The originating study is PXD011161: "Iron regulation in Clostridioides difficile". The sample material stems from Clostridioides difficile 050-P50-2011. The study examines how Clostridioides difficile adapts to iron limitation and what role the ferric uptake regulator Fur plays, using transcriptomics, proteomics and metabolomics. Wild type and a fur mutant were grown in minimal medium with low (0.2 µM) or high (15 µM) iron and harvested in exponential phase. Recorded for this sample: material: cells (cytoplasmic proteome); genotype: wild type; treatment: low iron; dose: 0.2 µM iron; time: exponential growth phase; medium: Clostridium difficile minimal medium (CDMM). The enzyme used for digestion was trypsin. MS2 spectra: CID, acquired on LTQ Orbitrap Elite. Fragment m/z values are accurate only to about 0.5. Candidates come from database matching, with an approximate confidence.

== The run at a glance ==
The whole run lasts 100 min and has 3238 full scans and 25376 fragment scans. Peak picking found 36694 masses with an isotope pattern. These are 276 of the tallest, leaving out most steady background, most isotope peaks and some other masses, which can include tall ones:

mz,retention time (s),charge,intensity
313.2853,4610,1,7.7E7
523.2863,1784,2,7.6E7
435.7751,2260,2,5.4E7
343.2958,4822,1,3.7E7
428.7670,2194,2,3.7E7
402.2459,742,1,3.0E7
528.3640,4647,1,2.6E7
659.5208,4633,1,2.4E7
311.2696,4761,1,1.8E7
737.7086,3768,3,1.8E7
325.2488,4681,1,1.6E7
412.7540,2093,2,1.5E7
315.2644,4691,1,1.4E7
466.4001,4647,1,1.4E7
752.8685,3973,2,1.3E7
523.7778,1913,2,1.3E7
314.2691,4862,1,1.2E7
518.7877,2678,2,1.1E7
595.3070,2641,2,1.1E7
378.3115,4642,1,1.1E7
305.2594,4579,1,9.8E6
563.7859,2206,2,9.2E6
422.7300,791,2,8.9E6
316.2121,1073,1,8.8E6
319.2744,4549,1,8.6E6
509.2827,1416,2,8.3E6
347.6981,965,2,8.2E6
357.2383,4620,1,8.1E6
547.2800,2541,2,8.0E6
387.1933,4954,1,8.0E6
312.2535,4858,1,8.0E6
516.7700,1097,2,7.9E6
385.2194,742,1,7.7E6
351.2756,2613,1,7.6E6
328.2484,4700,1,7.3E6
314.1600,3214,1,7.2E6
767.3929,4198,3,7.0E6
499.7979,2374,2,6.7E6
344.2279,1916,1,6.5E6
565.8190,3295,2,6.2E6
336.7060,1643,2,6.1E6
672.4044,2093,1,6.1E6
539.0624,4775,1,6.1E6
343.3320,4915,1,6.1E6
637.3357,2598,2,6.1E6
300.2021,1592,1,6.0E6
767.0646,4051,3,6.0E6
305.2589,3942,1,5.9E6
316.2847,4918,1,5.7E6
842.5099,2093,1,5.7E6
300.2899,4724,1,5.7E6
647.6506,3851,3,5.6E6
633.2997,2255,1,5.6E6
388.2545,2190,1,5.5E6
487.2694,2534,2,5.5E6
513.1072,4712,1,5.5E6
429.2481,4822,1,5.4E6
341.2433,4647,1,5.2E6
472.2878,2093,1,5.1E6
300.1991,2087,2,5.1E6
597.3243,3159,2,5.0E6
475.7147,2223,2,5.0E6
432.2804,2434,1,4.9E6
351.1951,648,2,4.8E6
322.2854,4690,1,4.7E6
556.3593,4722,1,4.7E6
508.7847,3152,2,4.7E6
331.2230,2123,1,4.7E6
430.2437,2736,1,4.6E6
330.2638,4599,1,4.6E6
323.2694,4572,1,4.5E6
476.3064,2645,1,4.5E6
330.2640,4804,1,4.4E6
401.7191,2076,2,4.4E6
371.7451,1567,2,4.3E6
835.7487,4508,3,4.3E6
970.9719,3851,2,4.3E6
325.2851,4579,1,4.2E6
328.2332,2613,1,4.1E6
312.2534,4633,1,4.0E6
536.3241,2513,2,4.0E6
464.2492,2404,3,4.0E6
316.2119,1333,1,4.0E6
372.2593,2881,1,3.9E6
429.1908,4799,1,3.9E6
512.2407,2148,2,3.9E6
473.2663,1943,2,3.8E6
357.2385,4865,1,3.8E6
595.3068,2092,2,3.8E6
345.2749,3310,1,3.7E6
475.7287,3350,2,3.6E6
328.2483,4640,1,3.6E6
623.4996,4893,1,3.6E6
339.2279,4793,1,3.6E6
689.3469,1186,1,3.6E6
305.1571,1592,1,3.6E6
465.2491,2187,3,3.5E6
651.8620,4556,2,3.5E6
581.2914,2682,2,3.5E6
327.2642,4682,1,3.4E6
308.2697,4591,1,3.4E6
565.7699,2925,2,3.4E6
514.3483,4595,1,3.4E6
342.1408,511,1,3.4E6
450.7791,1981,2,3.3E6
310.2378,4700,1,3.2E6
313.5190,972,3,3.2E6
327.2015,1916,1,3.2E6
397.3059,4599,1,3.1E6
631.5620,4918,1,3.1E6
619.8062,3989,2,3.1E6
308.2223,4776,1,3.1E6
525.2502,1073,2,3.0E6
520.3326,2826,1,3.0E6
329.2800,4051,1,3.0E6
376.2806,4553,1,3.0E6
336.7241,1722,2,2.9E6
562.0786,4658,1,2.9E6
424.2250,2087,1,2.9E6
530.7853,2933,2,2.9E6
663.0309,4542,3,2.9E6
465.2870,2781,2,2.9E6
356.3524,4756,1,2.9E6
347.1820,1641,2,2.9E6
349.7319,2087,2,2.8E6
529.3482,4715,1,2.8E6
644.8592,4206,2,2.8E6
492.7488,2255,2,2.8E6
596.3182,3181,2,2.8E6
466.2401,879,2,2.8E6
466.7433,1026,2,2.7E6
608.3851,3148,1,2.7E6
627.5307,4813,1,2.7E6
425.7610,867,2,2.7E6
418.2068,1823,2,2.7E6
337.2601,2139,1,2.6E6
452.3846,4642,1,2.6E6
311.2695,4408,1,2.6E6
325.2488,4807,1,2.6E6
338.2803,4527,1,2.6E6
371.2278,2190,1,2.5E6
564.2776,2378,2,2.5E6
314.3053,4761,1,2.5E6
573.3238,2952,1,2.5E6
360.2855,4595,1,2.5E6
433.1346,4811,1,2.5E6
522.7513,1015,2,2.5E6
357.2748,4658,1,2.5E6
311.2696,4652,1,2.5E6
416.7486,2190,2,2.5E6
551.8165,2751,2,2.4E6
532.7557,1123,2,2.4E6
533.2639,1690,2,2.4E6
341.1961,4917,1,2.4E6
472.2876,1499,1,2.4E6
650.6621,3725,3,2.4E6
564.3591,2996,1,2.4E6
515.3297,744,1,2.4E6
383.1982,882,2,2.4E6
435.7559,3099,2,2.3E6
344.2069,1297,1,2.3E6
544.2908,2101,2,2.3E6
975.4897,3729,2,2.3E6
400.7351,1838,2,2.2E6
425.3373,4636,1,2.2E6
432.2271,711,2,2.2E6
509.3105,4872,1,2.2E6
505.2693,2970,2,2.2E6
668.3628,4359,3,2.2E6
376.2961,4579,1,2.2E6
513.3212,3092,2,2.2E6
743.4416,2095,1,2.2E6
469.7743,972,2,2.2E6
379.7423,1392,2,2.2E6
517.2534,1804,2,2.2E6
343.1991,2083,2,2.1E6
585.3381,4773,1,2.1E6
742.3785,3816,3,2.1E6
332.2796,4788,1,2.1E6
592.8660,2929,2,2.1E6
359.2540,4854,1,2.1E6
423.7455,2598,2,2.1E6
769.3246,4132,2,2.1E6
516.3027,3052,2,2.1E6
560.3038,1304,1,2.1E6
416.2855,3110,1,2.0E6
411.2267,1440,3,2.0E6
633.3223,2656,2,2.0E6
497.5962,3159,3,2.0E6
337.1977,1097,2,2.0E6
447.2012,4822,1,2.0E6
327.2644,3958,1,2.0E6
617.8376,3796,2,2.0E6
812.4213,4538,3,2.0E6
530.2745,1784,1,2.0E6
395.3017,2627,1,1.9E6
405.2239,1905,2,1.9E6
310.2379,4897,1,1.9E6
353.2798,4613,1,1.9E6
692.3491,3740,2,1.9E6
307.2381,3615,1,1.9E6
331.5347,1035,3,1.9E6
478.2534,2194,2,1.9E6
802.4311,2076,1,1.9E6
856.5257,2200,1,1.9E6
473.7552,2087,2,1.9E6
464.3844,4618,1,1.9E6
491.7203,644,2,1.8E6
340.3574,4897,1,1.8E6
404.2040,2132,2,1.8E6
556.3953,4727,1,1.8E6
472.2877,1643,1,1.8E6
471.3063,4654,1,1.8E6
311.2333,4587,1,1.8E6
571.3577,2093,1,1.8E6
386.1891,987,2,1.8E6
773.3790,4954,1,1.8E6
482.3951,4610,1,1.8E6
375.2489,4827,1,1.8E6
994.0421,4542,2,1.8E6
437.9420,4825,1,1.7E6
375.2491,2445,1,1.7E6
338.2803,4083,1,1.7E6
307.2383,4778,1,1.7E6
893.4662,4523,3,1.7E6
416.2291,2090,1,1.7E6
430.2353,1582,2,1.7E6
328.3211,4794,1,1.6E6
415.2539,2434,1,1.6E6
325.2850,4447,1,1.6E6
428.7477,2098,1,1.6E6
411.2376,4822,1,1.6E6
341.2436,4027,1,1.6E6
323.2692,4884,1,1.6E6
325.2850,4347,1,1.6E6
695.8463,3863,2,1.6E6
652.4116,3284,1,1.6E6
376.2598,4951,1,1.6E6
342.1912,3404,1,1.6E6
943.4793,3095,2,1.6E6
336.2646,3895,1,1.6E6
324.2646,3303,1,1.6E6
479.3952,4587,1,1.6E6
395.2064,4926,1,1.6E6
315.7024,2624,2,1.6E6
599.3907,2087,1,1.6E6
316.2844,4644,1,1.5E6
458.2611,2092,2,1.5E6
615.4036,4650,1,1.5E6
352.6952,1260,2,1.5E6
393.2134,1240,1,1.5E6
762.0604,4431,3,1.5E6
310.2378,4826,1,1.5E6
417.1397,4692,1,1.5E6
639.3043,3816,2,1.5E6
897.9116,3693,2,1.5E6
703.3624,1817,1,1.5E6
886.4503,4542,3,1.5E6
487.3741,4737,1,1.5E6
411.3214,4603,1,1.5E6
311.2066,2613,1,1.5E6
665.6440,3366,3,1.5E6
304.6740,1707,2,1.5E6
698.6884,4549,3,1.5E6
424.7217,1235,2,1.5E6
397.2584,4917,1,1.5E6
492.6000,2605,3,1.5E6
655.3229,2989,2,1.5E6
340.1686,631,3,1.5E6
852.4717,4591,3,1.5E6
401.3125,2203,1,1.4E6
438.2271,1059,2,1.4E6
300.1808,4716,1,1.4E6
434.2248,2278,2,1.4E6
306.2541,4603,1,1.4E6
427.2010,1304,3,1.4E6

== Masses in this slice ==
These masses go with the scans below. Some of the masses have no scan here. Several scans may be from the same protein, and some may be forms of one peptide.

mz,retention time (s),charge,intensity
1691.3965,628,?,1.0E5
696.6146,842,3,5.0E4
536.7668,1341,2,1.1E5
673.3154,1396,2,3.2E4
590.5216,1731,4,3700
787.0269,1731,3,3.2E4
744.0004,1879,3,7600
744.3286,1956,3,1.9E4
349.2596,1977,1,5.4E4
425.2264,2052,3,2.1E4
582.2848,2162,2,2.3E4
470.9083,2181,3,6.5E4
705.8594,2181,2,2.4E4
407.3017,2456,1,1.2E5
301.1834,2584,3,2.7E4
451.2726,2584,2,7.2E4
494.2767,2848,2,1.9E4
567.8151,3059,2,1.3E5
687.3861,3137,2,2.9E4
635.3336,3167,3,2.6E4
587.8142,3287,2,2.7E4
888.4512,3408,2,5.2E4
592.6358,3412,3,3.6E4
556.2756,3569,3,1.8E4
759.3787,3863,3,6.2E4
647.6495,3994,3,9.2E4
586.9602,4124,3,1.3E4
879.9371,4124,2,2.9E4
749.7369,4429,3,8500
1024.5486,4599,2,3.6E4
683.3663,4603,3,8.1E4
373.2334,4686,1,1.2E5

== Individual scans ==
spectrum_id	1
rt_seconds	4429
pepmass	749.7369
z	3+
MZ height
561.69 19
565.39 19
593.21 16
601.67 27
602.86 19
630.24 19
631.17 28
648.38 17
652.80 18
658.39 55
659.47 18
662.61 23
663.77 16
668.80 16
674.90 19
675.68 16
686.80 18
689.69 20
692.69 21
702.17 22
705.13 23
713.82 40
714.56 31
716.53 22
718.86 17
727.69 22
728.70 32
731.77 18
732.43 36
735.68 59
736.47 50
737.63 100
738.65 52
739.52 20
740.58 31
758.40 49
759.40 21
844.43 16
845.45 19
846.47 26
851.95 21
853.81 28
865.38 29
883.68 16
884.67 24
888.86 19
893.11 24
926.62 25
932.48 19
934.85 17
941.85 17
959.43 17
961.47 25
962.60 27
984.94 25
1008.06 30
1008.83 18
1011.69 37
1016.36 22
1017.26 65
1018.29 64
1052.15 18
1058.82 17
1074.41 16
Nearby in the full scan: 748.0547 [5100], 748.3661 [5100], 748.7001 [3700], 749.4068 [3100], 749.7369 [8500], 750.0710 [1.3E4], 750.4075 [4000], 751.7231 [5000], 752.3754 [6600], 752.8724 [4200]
ID: no reliable match

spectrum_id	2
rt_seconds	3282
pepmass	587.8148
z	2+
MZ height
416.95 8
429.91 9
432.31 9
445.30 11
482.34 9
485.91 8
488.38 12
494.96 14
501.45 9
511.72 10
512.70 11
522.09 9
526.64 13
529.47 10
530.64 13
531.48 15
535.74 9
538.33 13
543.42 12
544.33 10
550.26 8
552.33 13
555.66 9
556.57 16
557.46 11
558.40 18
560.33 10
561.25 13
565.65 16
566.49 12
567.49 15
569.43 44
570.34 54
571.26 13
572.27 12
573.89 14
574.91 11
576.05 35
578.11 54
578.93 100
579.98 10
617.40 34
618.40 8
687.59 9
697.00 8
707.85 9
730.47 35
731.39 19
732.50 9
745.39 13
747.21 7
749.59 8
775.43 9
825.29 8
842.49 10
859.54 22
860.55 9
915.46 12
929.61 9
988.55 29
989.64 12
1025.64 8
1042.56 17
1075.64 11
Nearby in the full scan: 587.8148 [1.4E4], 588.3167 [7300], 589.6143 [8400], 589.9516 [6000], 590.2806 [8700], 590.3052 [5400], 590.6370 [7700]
ID: SIDELDEILK, probability 40%; else something else, probability 60%
Protein: Succinyl-CoA synthetase-like ATP-binding protein (SAMEA1402366_01006, A0AB74R0X2), if the peptide is right
Peak identities: 445.30: b4, 558.40: b5, 578.93: precursor-18^2, 617.40: y5, 618.40: y5 M+1, 730.47: y6, 731.39: y6 M+1, 859.54: y7, 860.55: y7 M+1, 915.46: b8

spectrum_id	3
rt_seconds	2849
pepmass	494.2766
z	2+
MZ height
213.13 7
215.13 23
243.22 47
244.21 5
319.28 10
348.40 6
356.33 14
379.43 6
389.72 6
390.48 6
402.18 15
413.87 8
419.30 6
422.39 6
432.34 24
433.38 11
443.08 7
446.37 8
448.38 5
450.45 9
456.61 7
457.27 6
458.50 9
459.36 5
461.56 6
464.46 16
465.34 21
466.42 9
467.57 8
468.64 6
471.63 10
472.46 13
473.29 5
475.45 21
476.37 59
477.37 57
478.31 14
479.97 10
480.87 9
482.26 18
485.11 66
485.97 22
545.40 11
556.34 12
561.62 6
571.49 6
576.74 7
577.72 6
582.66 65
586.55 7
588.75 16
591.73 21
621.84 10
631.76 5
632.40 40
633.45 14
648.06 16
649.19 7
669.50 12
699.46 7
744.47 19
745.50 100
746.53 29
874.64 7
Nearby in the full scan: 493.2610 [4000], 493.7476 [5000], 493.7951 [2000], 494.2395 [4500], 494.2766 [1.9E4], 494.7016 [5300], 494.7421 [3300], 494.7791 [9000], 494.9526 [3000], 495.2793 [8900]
ID: unknown

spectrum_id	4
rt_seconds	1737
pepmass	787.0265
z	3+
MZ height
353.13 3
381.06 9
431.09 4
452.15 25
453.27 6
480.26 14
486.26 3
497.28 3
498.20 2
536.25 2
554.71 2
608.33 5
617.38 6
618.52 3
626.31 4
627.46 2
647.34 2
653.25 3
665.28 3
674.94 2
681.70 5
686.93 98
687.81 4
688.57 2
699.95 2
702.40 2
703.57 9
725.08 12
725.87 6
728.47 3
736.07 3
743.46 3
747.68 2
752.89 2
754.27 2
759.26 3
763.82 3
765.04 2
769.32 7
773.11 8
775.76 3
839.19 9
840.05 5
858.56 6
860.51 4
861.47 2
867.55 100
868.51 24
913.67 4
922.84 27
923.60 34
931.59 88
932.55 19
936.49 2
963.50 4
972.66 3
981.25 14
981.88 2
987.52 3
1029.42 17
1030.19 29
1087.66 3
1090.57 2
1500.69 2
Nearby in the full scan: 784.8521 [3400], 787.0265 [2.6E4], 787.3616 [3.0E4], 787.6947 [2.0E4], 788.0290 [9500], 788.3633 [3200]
ID: EGDPVQGDGVTAGSNN[Deamidated]GDTTPNKK, probability 85%; else EGDPVQGDGVTAGSN[Deamidated]NGDTTPNKK, probability 10%
The peaks do not settle the modification site.
Protein: Efflux RND transporter periplasmic adaptor subunit (KRQ00_002861, A0A9P3TYS7)
Peak identities under the best match: 381.06: b4-18, 480.26: b5-18, 486.26: y4, 617.38: y12^2, 626.31: b6, 627.46: b6 M+1, 665.28: b7-18, 686.93: y21^3, 703.57: y14^2, 725.08: y22^3, 752.89: y15^2, 839.19: y17^2, 860.51: y8, 861.47: y8 M+1, 867.55: y18^2, 922.84: y19-18^2 or y19-17^2, 931.59: y19^2, 936.49: b10-18, 981.25: y20^2, 1029.42: y21^2

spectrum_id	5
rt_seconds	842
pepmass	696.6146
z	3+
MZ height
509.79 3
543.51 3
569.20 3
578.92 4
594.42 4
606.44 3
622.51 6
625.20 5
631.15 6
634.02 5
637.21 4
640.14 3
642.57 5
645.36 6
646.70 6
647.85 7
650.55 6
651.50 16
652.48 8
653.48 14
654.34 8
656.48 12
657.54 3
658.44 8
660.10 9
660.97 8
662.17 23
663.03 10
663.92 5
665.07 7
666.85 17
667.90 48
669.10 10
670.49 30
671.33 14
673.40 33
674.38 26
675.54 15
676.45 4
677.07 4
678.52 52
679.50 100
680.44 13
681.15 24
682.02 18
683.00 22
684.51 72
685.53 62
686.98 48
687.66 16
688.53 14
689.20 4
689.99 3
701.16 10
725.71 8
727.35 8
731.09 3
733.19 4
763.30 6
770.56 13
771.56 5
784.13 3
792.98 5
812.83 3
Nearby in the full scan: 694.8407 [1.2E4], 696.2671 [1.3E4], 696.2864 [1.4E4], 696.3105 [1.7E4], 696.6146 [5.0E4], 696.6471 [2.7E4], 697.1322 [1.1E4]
ID: unidentified

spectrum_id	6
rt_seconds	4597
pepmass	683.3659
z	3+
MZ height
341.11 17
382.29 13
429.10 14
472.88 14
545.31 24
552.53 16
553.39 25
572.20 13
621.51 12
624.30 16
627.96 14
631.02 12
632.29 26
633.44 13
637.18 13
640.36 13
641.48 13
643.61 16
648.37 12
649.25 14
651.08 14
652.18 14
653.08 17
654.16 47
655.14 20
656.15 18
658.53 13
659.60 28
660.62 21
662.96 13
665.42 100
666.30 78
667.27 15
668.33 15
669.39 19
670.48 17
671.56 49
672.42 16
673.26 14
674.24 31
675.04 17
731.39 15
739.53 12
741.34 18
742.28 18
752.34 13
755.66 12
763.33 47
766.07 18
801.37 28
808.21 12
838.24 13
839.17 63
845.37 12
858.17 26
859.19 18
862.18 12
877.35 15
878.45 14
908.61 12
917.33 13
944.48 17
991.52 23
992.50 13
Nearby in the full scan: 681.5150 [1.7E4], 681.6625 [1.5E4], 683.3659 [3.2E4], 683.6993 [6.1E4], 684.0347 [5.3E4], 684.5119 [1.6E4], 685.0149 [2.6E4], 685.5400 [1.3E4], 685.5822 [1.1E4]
ID: TNVGFLVNVLNNPIFSN[Deamidated]GK, probability 90%
Protein: Pyruvate carboxylase (pycA, Q18CA4)
Peak identities: 472.88: b9^2, 632.29: b6, 633.44: b6 M+1, 643.61: b12^2, 649.25: y6-17, 659.60: y12^2, 666.30: y6, 667.27: y6 M+1, 731.39: b7, 763.33: y7, 839.17: y15^2, 845.37: b8, 877.35: y8, 944.48: b9, 991.52: y9, 992.50: y9 M+1

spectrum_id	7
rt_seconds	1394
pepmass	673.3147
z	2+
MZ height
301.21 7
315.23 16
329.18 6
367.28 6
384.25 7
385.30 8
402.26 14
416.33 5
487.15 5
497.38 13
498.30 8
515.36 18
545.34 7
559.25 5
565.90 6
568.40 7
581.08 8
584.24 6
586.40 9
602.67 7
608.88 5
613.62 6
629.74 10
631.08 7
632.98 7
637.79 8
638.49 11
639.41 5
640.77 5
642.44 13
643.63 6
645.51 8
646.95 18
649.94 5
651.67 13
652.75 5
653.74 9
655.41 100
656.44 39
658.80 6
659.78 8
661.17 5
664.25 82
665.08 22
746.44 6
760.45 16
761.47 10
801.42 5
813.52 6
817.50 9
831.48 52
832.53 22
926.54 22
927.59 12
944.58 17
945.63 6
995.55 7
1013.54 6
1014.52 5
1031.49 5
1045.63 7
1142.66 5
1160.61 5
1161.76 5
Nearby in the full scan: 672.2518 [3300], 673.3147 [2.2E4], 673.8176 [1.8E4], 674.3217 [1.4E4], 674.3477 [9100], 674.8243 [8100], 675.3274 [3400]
ID: no peptide assigned

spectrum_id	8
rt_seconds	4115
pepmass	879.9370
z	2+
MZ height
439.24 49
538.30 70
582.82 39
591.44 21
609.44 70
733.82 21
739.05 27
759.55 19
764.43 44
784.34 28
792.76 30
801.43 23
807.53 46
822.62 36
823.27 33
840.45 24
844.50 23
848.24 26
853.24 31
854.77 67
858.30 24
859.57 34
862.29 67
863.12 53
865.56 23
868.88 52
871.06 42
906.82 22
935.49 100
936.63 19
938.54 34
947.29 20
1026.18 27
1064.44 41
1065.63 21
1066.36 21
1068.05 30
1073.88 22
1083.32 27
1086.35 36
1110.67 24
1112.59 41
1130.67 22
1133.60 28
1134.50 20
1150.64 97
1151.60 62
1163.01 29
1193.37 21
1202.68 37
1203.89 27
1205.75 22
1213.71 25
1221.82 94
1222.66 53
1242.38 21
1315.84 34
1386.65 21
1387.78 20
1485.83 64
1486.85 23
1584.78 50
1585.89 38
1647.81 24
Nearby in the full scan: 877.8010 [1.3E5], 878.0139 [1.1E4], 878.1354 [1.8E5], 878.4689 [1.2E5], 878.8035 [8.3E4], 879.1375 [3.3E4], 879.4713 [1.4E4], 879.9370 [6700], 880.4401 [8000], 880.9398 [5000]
ID: [Gln->pyro-Glu]-QIVDVASQNDDFAVVR, probability 99%
Protein: Efflux RND transporter periplasmic adaptor subunit (KRQ00_002861, A0A9P3TYS7)
Peak identities: 439.24: b4, 538.30: b5, 591.44: y5, 609.44: b6, 871.06: precursor-18^2, 935.49: y8, 936.63: y8 M+1, 938.54: b9, 1133.60: y10-17, 1134.50: y10-17 M+1, 1150.64: y10, 1151.60: y10 M+1, 1221.82: y11, 1222.66: y11 M+1, 1386.65: b13, 1387.78: b13 M+1, 1485.83: b14, 1486.85: b14 M+1, 1584.78: b15, 1585.89: b15 M+1, 1647.81: y15

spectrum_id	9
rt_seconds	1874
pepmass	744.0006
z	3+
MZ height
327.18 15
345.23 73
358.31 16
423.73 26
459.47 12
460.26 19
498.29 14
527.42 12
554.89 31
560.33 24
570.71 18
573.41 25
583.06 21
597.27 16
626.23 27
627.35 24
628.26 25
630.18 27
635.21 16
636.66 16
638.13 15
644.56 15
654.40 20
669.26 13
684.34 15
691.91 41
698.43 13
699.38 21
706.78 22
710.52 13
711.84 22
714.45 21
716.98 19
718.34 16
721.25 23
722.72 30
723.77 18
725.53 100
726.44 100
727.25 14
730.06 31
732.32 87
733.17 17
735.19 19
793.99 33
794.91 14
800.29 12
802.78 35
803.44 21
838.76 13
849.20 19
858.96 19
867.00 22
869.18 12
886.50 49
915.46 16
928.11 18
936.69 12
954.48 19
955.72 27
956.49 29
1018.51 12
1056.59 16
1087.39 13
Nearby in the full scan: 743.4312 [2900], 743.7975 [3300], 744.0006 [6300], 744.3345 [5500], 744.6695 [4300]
Against scan 4, this peptide measures about 129.08 Da lighter. The peaks in common include that scan's b6. Shifted by that mass, divided by the ion's charge: that scan's y18^2 to 802.78 (y17^2 here), y19^2 to 867.00 (y18^2 here).
ID: EGDPVQGDGVTAGSNNGDTTPNK, probability 90%
Protein: Efflux RND transporter periplasmic adaptor subunit (KRQ00_002861, A0A9P3TYS7)
Peak identities: 358.31: y3, 498.29: b5, 554.89: b12-18^2, 560.33: y5, 626.23: b6, 716.98: y15^2, 732.32: y7, 733.17: y7 M+1, 793.99: y17-18^2, 802.78: y17^2, 867.00: y18^2, 886.50: b19^2, 954.48: b10

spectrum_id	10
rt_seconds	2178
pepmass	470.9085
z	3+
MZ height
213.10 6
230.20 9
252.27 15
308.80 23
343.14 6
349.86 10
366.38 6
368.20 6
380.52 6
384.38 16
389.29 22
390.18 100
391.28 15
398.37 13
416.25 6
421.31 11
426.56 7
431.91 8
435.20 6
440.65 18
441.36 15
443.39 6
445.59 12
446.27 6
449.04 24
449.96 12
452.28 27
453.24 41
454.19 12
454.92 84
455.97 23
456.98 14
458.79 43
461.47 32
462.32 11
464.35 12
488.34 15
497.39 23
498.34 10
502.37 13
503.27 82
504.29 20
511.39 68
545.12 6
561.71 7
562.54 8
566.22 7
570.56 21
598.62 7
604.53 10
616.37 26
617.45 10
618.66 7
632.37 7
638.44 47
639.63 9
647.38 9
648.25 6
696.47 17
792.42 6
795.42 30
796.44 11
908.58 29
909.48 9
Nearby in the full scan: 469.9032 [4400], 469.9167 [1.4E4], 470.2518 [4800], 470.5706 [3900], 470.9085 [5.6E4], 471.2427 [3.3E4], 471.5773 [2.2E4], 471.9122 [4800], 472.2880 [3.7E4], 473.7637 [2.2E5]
ID: TKADESYLIGEGK, probability 99%
Protein: Pyruvate carboxylase (pycA, Q18CA4)
Peak identities: 213.10: b2-17, 230.20: b2, 252.27: y5^2, 308.80: y6^2, 389.29: b7-18^2, 390.18: y4, 391.28: y4 M+1, 398.37: b7^2, 416.25: b4, 454.92: b8^2, 502.37: b9-18^2, 503.27: y5, 504.29: y5 M+1, 511.39: b9^2, 545.12: b5, 604.53: b11^2, 616.37: y6, 617.45: y6 M+1, 632.37: b6, 795.42: b7, 796.44: b7 M+1, 908.58: b8, 909.48: b8 M+1

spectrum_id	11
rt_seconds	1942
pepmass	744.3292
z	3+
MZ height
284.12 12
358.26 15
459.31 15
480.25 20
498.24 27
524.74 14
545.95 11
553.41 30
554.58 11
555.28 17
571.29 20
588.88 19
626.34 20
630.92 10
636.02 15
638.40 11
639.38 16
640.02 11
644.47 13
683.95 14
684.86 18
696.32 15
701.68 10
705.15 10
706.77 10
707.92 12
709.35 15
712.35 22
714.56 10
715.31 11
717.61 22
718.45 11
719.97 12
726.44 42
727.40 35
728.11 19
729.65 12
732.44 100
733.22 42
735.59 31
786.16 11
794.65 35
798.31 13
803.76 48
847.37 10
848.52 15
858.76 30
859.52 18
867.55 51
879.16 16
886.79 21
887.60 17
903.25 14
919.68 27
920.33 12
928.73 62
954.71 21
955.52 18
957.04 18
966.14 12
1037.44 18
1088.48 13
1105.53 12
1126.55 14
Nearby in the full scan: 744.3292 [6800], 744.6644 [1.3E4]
Against scan 9, this peptide measures about 0.99 Da heavier. Recurring here: scan 9's b5, b6, y3 and y7.
ID: EGDPVQGDGVTAGSNN[Deamidated]GDTTPNK, probability 90%
Protein: Efflux RND transporter periplasmic adaptor subunit (KRQ00_002861, A0A9P3TYS7)
Peak identities: 284.12: b3-18, 358.26: y3, 459.31: y4, 480.25: b5-18, 498.24: b5, 553.41: y11^2, 588.88: y12^2, 626.34: b6, 636.02: b14^2, 639.38: y13^2, 717.61: y15^2, 732.44: y7, 794.65: y17-18^2, 798.31: b8, 803.76: y17^2, 847.37: y8, 867.55: y18^2, 928.73: b20-18^2, 1105.53: y11, 1126.55: b12

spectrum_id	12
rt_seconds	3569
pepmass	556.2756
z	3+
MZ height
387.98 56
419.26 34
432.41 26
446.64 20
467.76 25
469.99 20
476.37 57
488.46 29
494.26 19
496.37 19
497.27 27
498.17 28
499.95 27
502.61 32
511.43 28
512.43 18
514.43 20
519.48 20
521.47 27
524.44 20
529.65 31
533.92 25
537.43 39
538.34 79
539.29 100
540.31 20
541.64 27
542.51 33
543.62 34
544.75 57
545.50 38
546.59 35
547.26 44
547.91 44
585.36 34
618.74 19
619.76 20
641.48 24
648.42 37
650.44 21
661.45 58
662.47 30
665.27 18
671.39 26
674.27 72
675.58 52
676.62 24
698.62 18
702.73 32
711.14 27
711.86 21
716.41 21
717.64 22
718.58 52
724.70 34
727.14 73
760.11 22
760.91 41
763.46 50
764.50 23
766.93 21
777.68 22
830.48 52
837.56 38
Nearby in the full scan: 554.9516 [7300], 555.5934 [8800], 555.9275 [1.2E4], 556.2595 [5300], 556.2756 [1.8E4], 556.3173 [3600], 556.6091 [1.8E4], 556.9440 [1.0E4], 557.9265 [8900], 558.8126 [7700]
ID: LTIADAMNYNQDAVK, probability 99%
Protein: Carbon starvation protein A (yjiY, A0A9X8EVZ5)
Peak identities: 419.26: y7^2, 432.41: y4, 476.37: y8^2, 496.37: b5-18, 514.43: b5, 585.36: b6, 674.27: y6, 716.41: b7, 727.14: y13^2, 760.91: b14^2, 777.68: y14^2, 830.48: b8, 837.56: y7

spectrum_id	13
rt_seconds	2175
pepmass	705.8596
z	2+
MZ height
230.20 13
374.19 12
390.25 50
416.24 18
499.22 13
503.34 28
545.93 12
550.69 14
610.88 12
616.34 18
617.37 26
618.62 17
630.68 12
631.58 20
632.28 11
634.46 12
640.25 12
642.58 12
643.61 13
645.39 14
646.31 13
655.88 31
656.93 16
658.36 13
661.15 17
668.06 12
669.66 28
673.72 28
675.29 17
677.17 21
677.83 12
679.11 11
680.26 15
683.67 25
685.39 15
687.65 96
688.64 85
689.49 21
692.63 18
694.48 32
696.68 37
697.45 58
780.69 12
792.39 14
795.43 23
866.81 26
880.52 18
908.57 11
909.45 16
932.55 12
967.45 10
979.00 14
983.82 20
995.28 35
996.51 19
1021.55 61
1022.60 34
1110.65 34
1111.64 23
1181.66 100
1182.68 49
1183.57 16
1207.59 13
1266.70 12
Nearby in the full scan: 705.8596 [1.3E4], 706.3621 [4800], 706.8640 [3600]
Same neutral mass as scan 10, at another charge and at about the same time. Shared peaks include scan 10's b2, b4, b6, b7, b8, y4, y5 and y6.
ID: TKADESYLIGEGK, probability 99%
Protein: Pyruvate carboxylase (pycA, Q18CA4)
Peak identities: 230.20: b2, 390.25: y4, 416.24: b4, 503.34: y5, 616.34: y6, 632.28: b6, 696.68: precursor-18^2, 795.43: b7, 880.52: a8, 908.57: b8, 1021.55: b9, 1022.60: b9 M+1, 1110.65: y10, 1111.64: y10 M+1, 1181.66: y11, 1182.68: y11 M+1, 1207.59: b11

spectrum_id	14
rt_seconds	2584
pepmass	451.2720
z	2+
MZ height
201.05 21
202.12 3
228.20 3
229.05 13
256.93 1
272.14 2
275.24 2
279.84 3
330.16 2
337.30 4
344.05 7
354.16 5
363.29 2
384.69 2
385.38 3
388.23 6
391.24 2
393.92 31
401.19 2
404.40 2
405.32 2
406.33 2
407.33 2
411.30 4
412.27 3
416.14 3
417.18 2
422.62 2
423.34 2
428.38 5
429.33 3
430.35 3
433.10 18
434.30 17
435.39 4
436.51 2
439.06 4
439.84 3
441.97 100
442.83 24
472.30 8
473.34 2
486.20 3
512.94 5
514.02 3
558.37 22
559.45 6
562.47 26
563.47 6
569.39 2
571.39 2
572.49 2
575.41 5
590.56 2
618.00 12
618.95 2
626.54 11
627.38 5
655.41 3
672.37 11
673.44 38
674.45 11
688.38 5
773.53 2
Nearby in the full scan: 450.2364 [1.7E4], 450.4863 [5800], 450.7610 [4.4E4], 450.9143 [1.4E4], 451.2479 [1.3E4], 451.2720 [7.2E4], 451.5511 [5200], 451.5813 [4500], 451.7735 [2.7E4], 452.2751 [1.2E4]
ID: DLDGILKK, probability 95%
Protein: Efflux RND transporter periplasmic adaptor subunit (KRQ00_002861, A0A9P3TYS7)
Peak identities: 201.05: a2, 229.05: b2, 344.05: b3, 388.23: y3, 393.92: y7^2, 441.97: precursor-18^2, 486.20: a5, 558.37: y5, 559.45: y5 M+1, 655.41: y6-18, 673.44: y6, 674.45: y6 M+1

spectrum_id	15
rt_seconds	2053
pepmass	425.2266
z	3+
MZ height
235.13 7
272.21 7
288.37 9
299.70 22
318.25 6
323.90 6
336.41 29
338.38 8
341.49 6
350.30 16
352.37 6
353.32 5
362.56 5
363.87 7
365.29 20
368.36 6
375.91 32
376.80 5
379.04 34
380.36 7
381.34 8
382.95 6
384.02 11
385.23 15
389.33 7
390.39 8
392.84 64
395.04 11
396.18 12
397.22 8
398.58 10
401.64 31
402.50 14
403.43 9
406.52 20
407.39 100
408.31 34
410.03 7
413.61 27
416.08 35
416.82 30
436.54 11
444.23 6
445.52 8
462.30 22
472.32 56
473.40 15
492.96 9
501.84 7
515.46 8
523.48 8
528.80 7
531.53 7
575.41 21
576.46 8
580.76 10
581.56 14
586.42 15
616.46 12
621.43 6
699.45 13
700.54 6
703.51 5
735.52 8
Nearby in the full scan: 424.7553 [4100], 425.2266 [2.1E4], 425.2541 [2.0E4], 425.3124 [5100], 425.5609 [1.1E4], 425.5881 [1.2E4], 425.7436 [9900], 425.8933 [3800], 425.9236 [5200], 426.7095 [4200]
ID: LDKDNIIEEGK, probability 95%
Protein: Pyruvate carboxylase (pycA, Q18CA4)
Peak identities: 288.37: y5^2, 350.30: b6^2, 401.64: y7^2, 462.30: y4, 472.32: b4, 473.40: b4 M+1, 523.48: y9^2, 575.41: y5, 576.46: y5 M+1, 580.76: y10^2, 586.42: b5, 699.45: b6, 700.54: b6 M+1

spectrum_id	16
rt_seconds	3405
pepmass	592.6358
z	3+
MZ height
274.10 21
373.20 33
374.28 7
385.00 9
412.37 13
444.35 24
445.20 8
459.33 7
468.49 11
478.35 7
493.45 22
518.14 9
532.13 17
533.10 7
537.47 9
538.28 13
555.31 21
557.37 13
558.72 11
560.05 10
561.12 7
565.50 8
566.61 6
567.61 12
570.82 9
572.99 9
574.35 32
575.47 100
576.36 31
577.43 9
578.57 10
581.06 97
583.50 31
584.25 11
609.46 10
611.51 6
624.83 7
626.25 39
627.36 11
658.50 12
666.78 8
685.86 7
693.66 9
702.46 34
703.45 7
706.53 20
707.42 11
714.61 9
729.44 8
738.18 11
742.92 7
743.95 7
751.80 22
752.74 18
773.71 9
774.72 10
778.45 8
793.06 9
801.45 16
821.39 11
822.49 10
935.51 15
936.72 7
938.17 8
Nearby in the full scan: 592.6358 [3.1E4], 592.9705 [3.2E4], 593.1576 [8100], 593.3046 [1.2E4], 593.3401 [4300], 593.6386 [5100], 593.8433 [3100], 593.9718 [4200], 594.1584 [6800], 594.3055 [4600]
Relative to scan 8, this peptide measures about 17.03 Da heavier. Recurring here: that scan's y8. Shifted by that mass: scan 8's b5 to 555.31, b6 to 626.25.
ID: QIVDVASQNDDFAVVR, probability 99%
Protein: Efflux RND transporter periplasmic adaptor subunit (KRQ00_002861, A0A9P3TYS7)
Peak identities: 274.10: y2, 373.20: y3, 374.28: y3 M+1, 412.37: b8-18^2, 444.35: y4, 445.20: y4 M+1, 459.33: y8-18^2, 468.49: y8^2, 478.35: b9^2, 532.13: y9^2, 538.28: b5-17, 555.31: b5, 574.35: y5-17, 575.47: y10^2, 611.51: y11^2, 626.25: b6, 627.36: b6 M+1, 666.78: b12^2, 702.46: b13^2, 706.53: y6, 707.42: y6 M+1, 742.92: b14-18^2, 751.80: b14^2, 801.45: b15^2, 821.39: y7, 935.51: y8

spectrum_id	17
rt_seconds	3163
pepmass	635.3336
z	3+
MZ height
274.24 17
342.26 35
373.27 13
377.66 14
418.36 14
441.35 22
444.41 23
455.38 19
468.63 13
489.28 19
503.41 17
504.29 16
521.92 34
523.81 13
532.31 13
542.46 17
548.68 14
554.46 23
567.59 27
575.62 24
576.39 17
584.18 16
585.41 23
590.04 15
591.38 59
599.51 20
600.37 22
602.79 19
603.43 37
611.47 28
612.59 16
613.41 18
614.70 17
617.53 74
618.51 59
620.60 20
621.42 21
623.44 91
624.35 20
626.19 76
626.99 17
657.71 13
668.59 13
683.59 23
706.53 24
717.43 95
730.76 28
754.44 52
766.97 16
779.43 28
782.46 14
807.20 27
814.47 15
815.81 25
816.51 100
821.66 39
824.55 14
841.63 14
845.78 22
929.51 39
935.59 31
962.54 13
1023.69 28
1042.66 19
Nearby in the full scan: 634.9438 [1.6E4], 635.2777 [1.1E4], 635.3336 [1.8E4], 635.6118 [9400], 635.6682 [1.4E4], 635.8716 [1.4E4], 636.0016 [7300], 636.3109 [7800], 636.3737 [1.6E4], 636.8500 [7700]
Against scan 16, this peptide measures about 128.09 Da heavier. Recurring here: scan 16's y3, y4, y6, y7, y8, y8^2, y9^2 and y11^2. Shifted by that mass, divided by the ion's charge: that scan's b5 to 683.59 (b6 here), b6 to 754.44 (b7 here), b9^2 to 542.46 (b10^2 here).
ID: KQIVDVASQNDDFAVVR, probability 99%
Protein: Efflux RND transporter periplasmic adaptor subunit (KRQ00_002861, A0A9P3TYS7)
Peak identities: 274.24: y2, 342.26: a3 or b6^2, 373.27: y3, 444.41: y4, 468.63: y8^2, 532.31: y9^2, 542.46: b10^2, 591.38: y5, 611.47: y11^2, 657.71: b12^2, 683.59: b6, 706.53: y6, 754.44: b7, 807.20: b15-18^2, 821.66: y7, 824.55: y15^2, 841.63: b8, 935.59: y8

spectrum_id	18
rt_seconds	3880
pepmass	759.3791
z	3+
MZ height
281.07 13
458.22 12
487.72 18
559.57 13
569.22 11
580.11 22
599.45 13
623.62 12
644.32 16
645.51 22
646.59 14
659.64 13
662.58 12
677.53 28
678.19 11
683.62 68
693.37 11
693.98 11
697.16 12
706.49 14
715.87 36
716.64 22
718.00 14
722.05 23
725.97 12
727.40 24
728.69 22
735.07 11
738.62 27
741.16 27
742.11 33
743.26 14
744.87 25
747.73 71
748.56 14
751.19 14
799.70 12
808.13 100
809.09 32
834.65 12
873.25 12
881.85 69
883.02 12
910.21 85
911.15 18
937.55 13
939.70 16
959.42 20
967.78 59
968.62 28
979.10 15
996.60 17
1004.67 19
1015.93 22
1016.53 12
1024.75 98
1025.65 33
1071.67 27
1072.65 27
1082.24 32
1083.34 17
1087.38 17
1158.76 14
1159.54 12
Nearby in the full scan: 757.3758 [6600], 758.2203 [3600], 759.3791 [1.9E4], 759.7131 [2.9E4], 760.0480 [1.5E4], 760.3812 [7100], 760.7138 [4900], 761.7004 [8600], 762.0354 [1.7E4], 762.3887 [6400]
ID: LDGGN[Deamidated]GFTGANISPHYDSLLVK, probability 98%
Protein: Pyruvate carboxylase (pycA, Q18CA4)
Peak identities: 458.22: b5, 559.57: y5 or b12^2, 644.32: b7-18, 683.62: y20^3, 693.37: y12^2, 808.13: y15^2, 881.85: y16^2, 910.21: y17^2, 959.42: b19^2, 967.78: y18^2, 1024.75: y20^2, 1071.67: y9, 1082.24: y21^2, 1158.76: y10

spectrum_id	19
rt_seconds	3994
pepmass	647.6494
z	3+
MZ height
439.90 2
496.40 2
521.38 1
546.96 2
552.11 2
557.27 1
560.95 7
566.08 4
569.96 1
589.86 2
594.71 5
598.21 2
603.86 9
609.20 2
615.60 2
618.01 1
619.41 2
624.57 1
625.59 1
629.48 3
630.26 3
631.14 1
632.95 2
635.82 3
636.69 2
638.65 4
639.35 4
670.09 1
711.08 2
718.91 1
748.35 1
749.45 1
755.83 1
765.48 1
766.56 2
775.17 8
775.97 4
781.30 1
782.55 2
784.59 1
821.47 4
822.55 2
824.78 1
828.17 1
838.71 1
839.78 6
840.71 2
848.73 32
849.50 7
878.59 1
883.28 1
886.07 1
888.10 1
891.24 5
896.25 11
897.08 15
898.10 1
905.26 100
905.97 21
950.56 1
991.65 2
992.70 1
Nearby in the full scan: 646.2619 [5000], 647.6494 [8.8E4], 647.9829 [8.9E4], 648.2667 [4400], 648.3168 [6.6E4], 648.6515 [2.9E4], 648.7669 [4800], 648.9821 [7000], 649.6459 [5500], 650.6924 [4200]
ID: unassigned

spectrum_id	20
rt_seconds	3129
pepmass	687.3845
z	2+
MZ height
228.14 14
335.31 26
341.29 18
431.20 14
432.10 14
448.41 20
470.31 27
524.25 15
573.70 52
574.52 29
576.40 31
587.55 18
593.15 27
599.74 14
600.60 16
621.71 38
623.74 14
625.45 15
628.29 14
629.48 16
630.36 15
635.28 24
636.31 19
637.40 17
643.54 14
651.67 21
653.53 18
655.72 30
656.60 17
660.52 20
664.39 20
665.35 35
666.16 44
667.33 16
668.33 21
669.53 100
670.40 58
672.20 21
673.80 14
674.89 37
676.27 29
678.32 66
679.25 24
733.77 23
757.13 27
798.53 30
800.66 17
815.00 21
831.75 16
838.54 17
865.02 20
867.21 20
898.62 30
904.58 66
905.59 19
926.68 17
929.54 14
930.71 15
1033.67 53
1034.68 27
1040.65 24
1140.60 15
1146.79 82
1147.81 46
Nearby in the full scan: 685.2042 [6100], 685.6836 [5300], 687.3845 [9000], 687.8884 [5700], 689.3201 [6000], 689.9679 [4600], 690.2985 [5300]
ID: NILESQIQITSK, probability 99%
Protein: Flagellar motor protein (KRQ00_001588, A0A9P3TWV3)
Peak identities: 228.14: b2, 335.31: y3, 341.29: b3, 448.41: y4, 470.31: b4, 573.70: y10^2, 576.40: y5, 668.33: b6-17, 678.32: precursor-18^2, 798.53: b7, 898.62: a8, 904.58: y8, 905.59: y8 M+1, 926.68: b8, 1033.67: y9, 1034.68: y9 M+1, 1140.60: b10, 1146.79: y10, 1147.81: y10 M+1

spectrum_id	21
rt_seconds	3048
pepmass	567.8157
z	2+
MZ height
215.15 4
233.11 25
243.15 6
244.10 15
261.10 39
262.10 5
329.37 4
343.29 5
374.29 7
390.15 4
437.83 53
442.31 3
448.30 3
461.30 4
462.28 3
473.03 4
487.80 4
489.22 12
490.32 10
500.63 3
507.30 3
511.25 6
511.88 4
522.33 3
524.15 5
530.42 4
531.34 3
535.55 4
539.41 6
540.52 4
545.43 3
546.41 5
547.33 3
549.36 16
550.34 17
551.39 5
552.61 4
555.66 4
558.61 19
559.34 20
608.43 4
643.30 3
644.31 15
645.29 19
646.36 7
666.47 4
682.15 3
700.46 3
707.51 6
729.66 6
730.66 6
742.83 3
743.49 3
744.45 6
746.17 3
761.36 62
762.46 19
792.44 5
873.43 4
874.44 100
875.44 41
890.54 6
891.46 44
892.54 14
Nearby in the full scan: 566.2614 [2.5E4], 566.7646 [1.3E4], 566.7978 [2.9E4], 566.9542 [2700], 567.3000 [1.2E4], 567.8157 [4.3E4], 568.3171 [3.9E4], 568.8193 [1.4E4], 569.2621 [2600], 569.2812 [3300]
ID: IFIN[Deamidated]GM[Oxidation]VVPK, probability 99%
Protein: Efflux RND transporter periplasmic adaptor subunit (KRQ00_002861, A0A9P3TYS7)
Peak identities: 233.11: a2, 243.15: b2-18, 244.10: y2, 261.10: b2, 343.29: y3, 374.29: b3, 437.83: y8^2, 442.31: y4, 461.30: a4, 489.22: b4, 546.41: b5, 558.61: precursor-18^2, 761.36: y7, 762.46: y7 M+1, 792.44: b7, 873.43: b8-18, 874.44: y8, 875.44: y8 M+1, 891.46: b8, 892.54: b8 M+1

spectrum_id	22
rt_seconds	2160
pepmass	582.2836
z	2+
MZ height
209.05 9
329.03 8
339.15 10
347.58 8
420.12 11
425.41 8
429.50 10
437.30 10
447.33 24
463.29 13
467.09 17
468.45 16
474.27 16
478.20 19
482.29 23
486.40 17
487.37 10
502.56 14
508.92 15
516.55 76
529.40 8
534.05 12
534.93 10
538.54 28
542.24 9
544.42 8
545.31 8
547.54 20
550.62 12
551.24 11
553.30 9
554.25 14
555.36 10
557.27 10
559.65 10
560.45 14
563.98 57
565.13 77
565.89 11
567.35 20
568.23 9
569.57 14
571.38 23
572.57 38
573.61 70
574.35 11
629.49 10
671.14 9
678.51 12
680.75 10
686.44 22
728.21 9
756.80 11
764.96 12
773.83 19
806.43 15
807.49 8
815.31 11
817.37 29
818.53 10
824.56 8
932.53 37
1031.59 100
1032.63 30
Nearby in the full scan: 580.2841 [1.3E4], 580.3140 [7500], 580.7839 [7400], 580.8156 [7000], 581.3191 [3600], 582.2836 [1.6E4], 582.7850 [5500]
ID: KVEEVTMDVN, probability 98%
Protein: Efflux RND transporter periplasmic adaptor subunit (KRQ00_002861, A0A9P3TYS7)
Peak identities: 478.20: y4, 486.40: b4, 516.55: b9^2, 567.35: b5-18, 568.23: b5-18 M+1, 573.61: precursor-18^2, 678.51: y6, 686.44: b6, 932.53: b8, 1031.59: b9, 1032.63: b9 M+1

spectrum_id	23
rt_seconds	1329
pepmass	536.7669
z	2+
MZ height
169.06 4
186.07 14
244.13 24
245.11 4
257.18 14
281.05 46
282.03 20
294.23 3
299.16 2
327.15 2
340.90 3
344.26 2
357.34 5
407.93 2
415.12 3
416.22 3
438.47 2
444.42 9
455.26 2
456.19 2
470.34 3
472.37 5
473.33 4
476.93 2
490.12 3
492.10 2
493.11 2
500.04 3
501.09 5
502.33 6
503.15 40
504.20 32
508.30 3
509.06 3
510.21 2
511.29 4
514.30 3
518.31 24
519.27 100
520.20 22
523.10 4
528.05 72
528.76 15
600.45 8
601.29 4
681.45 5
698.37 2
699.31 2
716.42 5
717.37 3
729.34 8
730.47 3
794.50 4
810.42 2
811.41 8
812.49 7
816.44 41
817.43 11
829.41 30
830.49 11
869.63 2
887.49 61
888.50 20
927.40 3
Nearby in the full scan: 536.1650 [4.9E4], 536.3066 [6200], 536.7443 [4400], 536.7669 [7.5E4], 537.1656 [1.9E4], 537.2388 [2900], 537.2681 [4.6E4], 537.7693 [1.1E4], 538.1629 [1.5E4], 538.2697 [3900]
ID: GQASEQDLPK, probability 99%
Protein: Efflux RND transporter periplasmic adaptor subunit (KRQ00_002861, A0A9P3TYS7)
Peak identities: 169.06: b2-17, 186.07: b2, 244.13: y2, 257.18: b3, 327.15: b4-17, 344.26: b4, 357.34: y3, 444.42: y8^2, 456.19: b5-17, 472.37: y4, 528.05: precursor-18^2, 600.45: y5, 698.37: b7-18, 716.42: b7, 729.34: y6, 730.47: y6 M+1, 811.41: b8-18, 816.44: y7, 817.43: y7 M+1, 829.41: b8, 830.49: b8 M+1, 887.49: y8, 888.50: y8 M+1

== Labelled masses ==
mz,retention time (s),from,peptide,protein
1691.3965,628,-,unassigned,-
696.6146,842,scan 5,unassigned,-
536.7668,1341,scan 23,GQASEQDLPK,Efflux RND transporter periplasmic adaptor subunit (A0A9P3TYS7)
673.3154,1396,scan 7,unassigned,-
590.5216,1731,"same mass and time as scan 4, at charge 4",EGDPVQGDGVTAGSNN[Deamidated]GDTTPNKK (site uncertain),Efflux RND transporter periplasmic adaptor subunit (A0A9P3TYS7)
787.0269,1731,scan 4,EGDPVQGDGVTAGSNN[Deamidated]GDTTPNKK (site uncertain),Efflux RND transporter periplasmic adaptor subunit (A0A9P3TYS7)
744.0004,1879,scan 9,EGDPVQGDGVTAGSNNGDTTPNK,Efflux RND transporter periplasmic adaptor subunit (A0A9P3TYS7)
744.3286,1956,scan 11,EGDPVQGDGVTAGSNN[Deamidated]GDTTPNK,Efflux RND transporter periplasmic adaptor subunit (A0A9P3TYS7)
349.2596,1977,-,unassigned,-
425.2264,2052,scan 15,LDKDNIIEEGK,pycA
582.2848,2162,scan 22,KVEEVTMDVN,Efflux RND transporter periplasmic adaptor subunit (A0A9P3TYS7)
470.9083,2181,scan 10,TKADESYLIGEGK,pycA
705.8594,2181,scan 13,TKADESYLIGEGK,pycA
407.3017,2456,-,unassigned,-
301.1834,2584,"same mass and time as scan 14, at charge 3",DLDGILKK,Efflux RND transporter periplasmic adaptor subunit (A0A9P3TYS7)
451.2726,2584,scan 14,DLDGILKK,Efflux RND transporter periplasmic adaptor subunit (A0A9P3TYS7)
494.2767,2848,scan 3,unassigned,-
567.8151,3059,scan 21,IFIN[Deamidated]GM[Oxidation]VVPK,Efflux RND transporter periplasmic adaptor subunit (A0A9P3TYS7)
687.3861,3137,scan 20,NILESQIQITSK,Flagellar motor protein (A0A9P3TWV3)
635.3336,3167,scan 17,KQIVDVASQNDDFAVVR,Efflux RND transporter periplasmic adaptor subunit (A0A9P3TYS7)
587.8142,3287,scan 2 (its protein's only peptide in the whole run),SIDELDEILK (only a guess),"Succinyl-CoA synthetase-like ATP-binding protein (A0AB74R0X2), if the peptide is right (rests on one peptide)"
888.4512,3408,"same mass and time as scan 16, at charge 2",QIVDVASQNDDFAVVR,Efflux RND transporter periplasmic adaptor subunit (A0A9P3TYS7)
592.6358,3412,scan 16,QIVDVASQNDDFAVVR,Efflux RND transporter periplasmic adaptor subunit (A0A9P3TYS7)
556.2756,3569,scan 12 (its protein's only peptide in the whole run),LTIADAMNYNQDAVK,yjiY (rests on one peptide)
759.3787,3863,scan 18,LDGGN[Deamidated]GFTGANISPHYDSLLVK,pycA
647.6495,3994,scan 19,unassigned,-
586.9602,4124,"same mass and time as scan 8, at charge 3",[Gln->pyro-Glu]-QIVDVASQNDDFAVVR,Efflux RND transporter periplasmic adaptor subunit (A0A9P3TYS7)
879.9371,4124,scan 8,[Gln->pyro-Glu]-QIVDVASQNDDFAVVR,Efflux RND transporter periplasmic adaptor subunit (A0A9P3TYS7)
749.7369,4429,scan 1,unassigned,-
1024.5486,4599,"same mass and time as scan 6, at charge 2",TNVGFLVNVLNNPIFSN[Deamidated]GK,pycA
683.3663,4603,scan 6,TNVGFLVNVLNNPIFSN[Deamidated]GK,pycA
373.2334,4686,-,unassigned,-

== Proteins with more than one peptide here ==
- Scans 4, 8, 9, 11, 14, 16, 17, 21, 22 and 23: 8 peptides of Efflux RND transporter periplasmic adaptor subunit (KRQ00_002861, A0A9P3TYS7). These scans cover residues 94-103, 232-241, 335-358 and 377-409 of its 409 residues.
- Scans 6, 10, 13, 15 and 18: 4 peptides of Pyruvate carboxylase (pycA, Q18CA4). These scans cover residues 46-58, 378-399, 428-446 and 891-901 of its 1143 residues.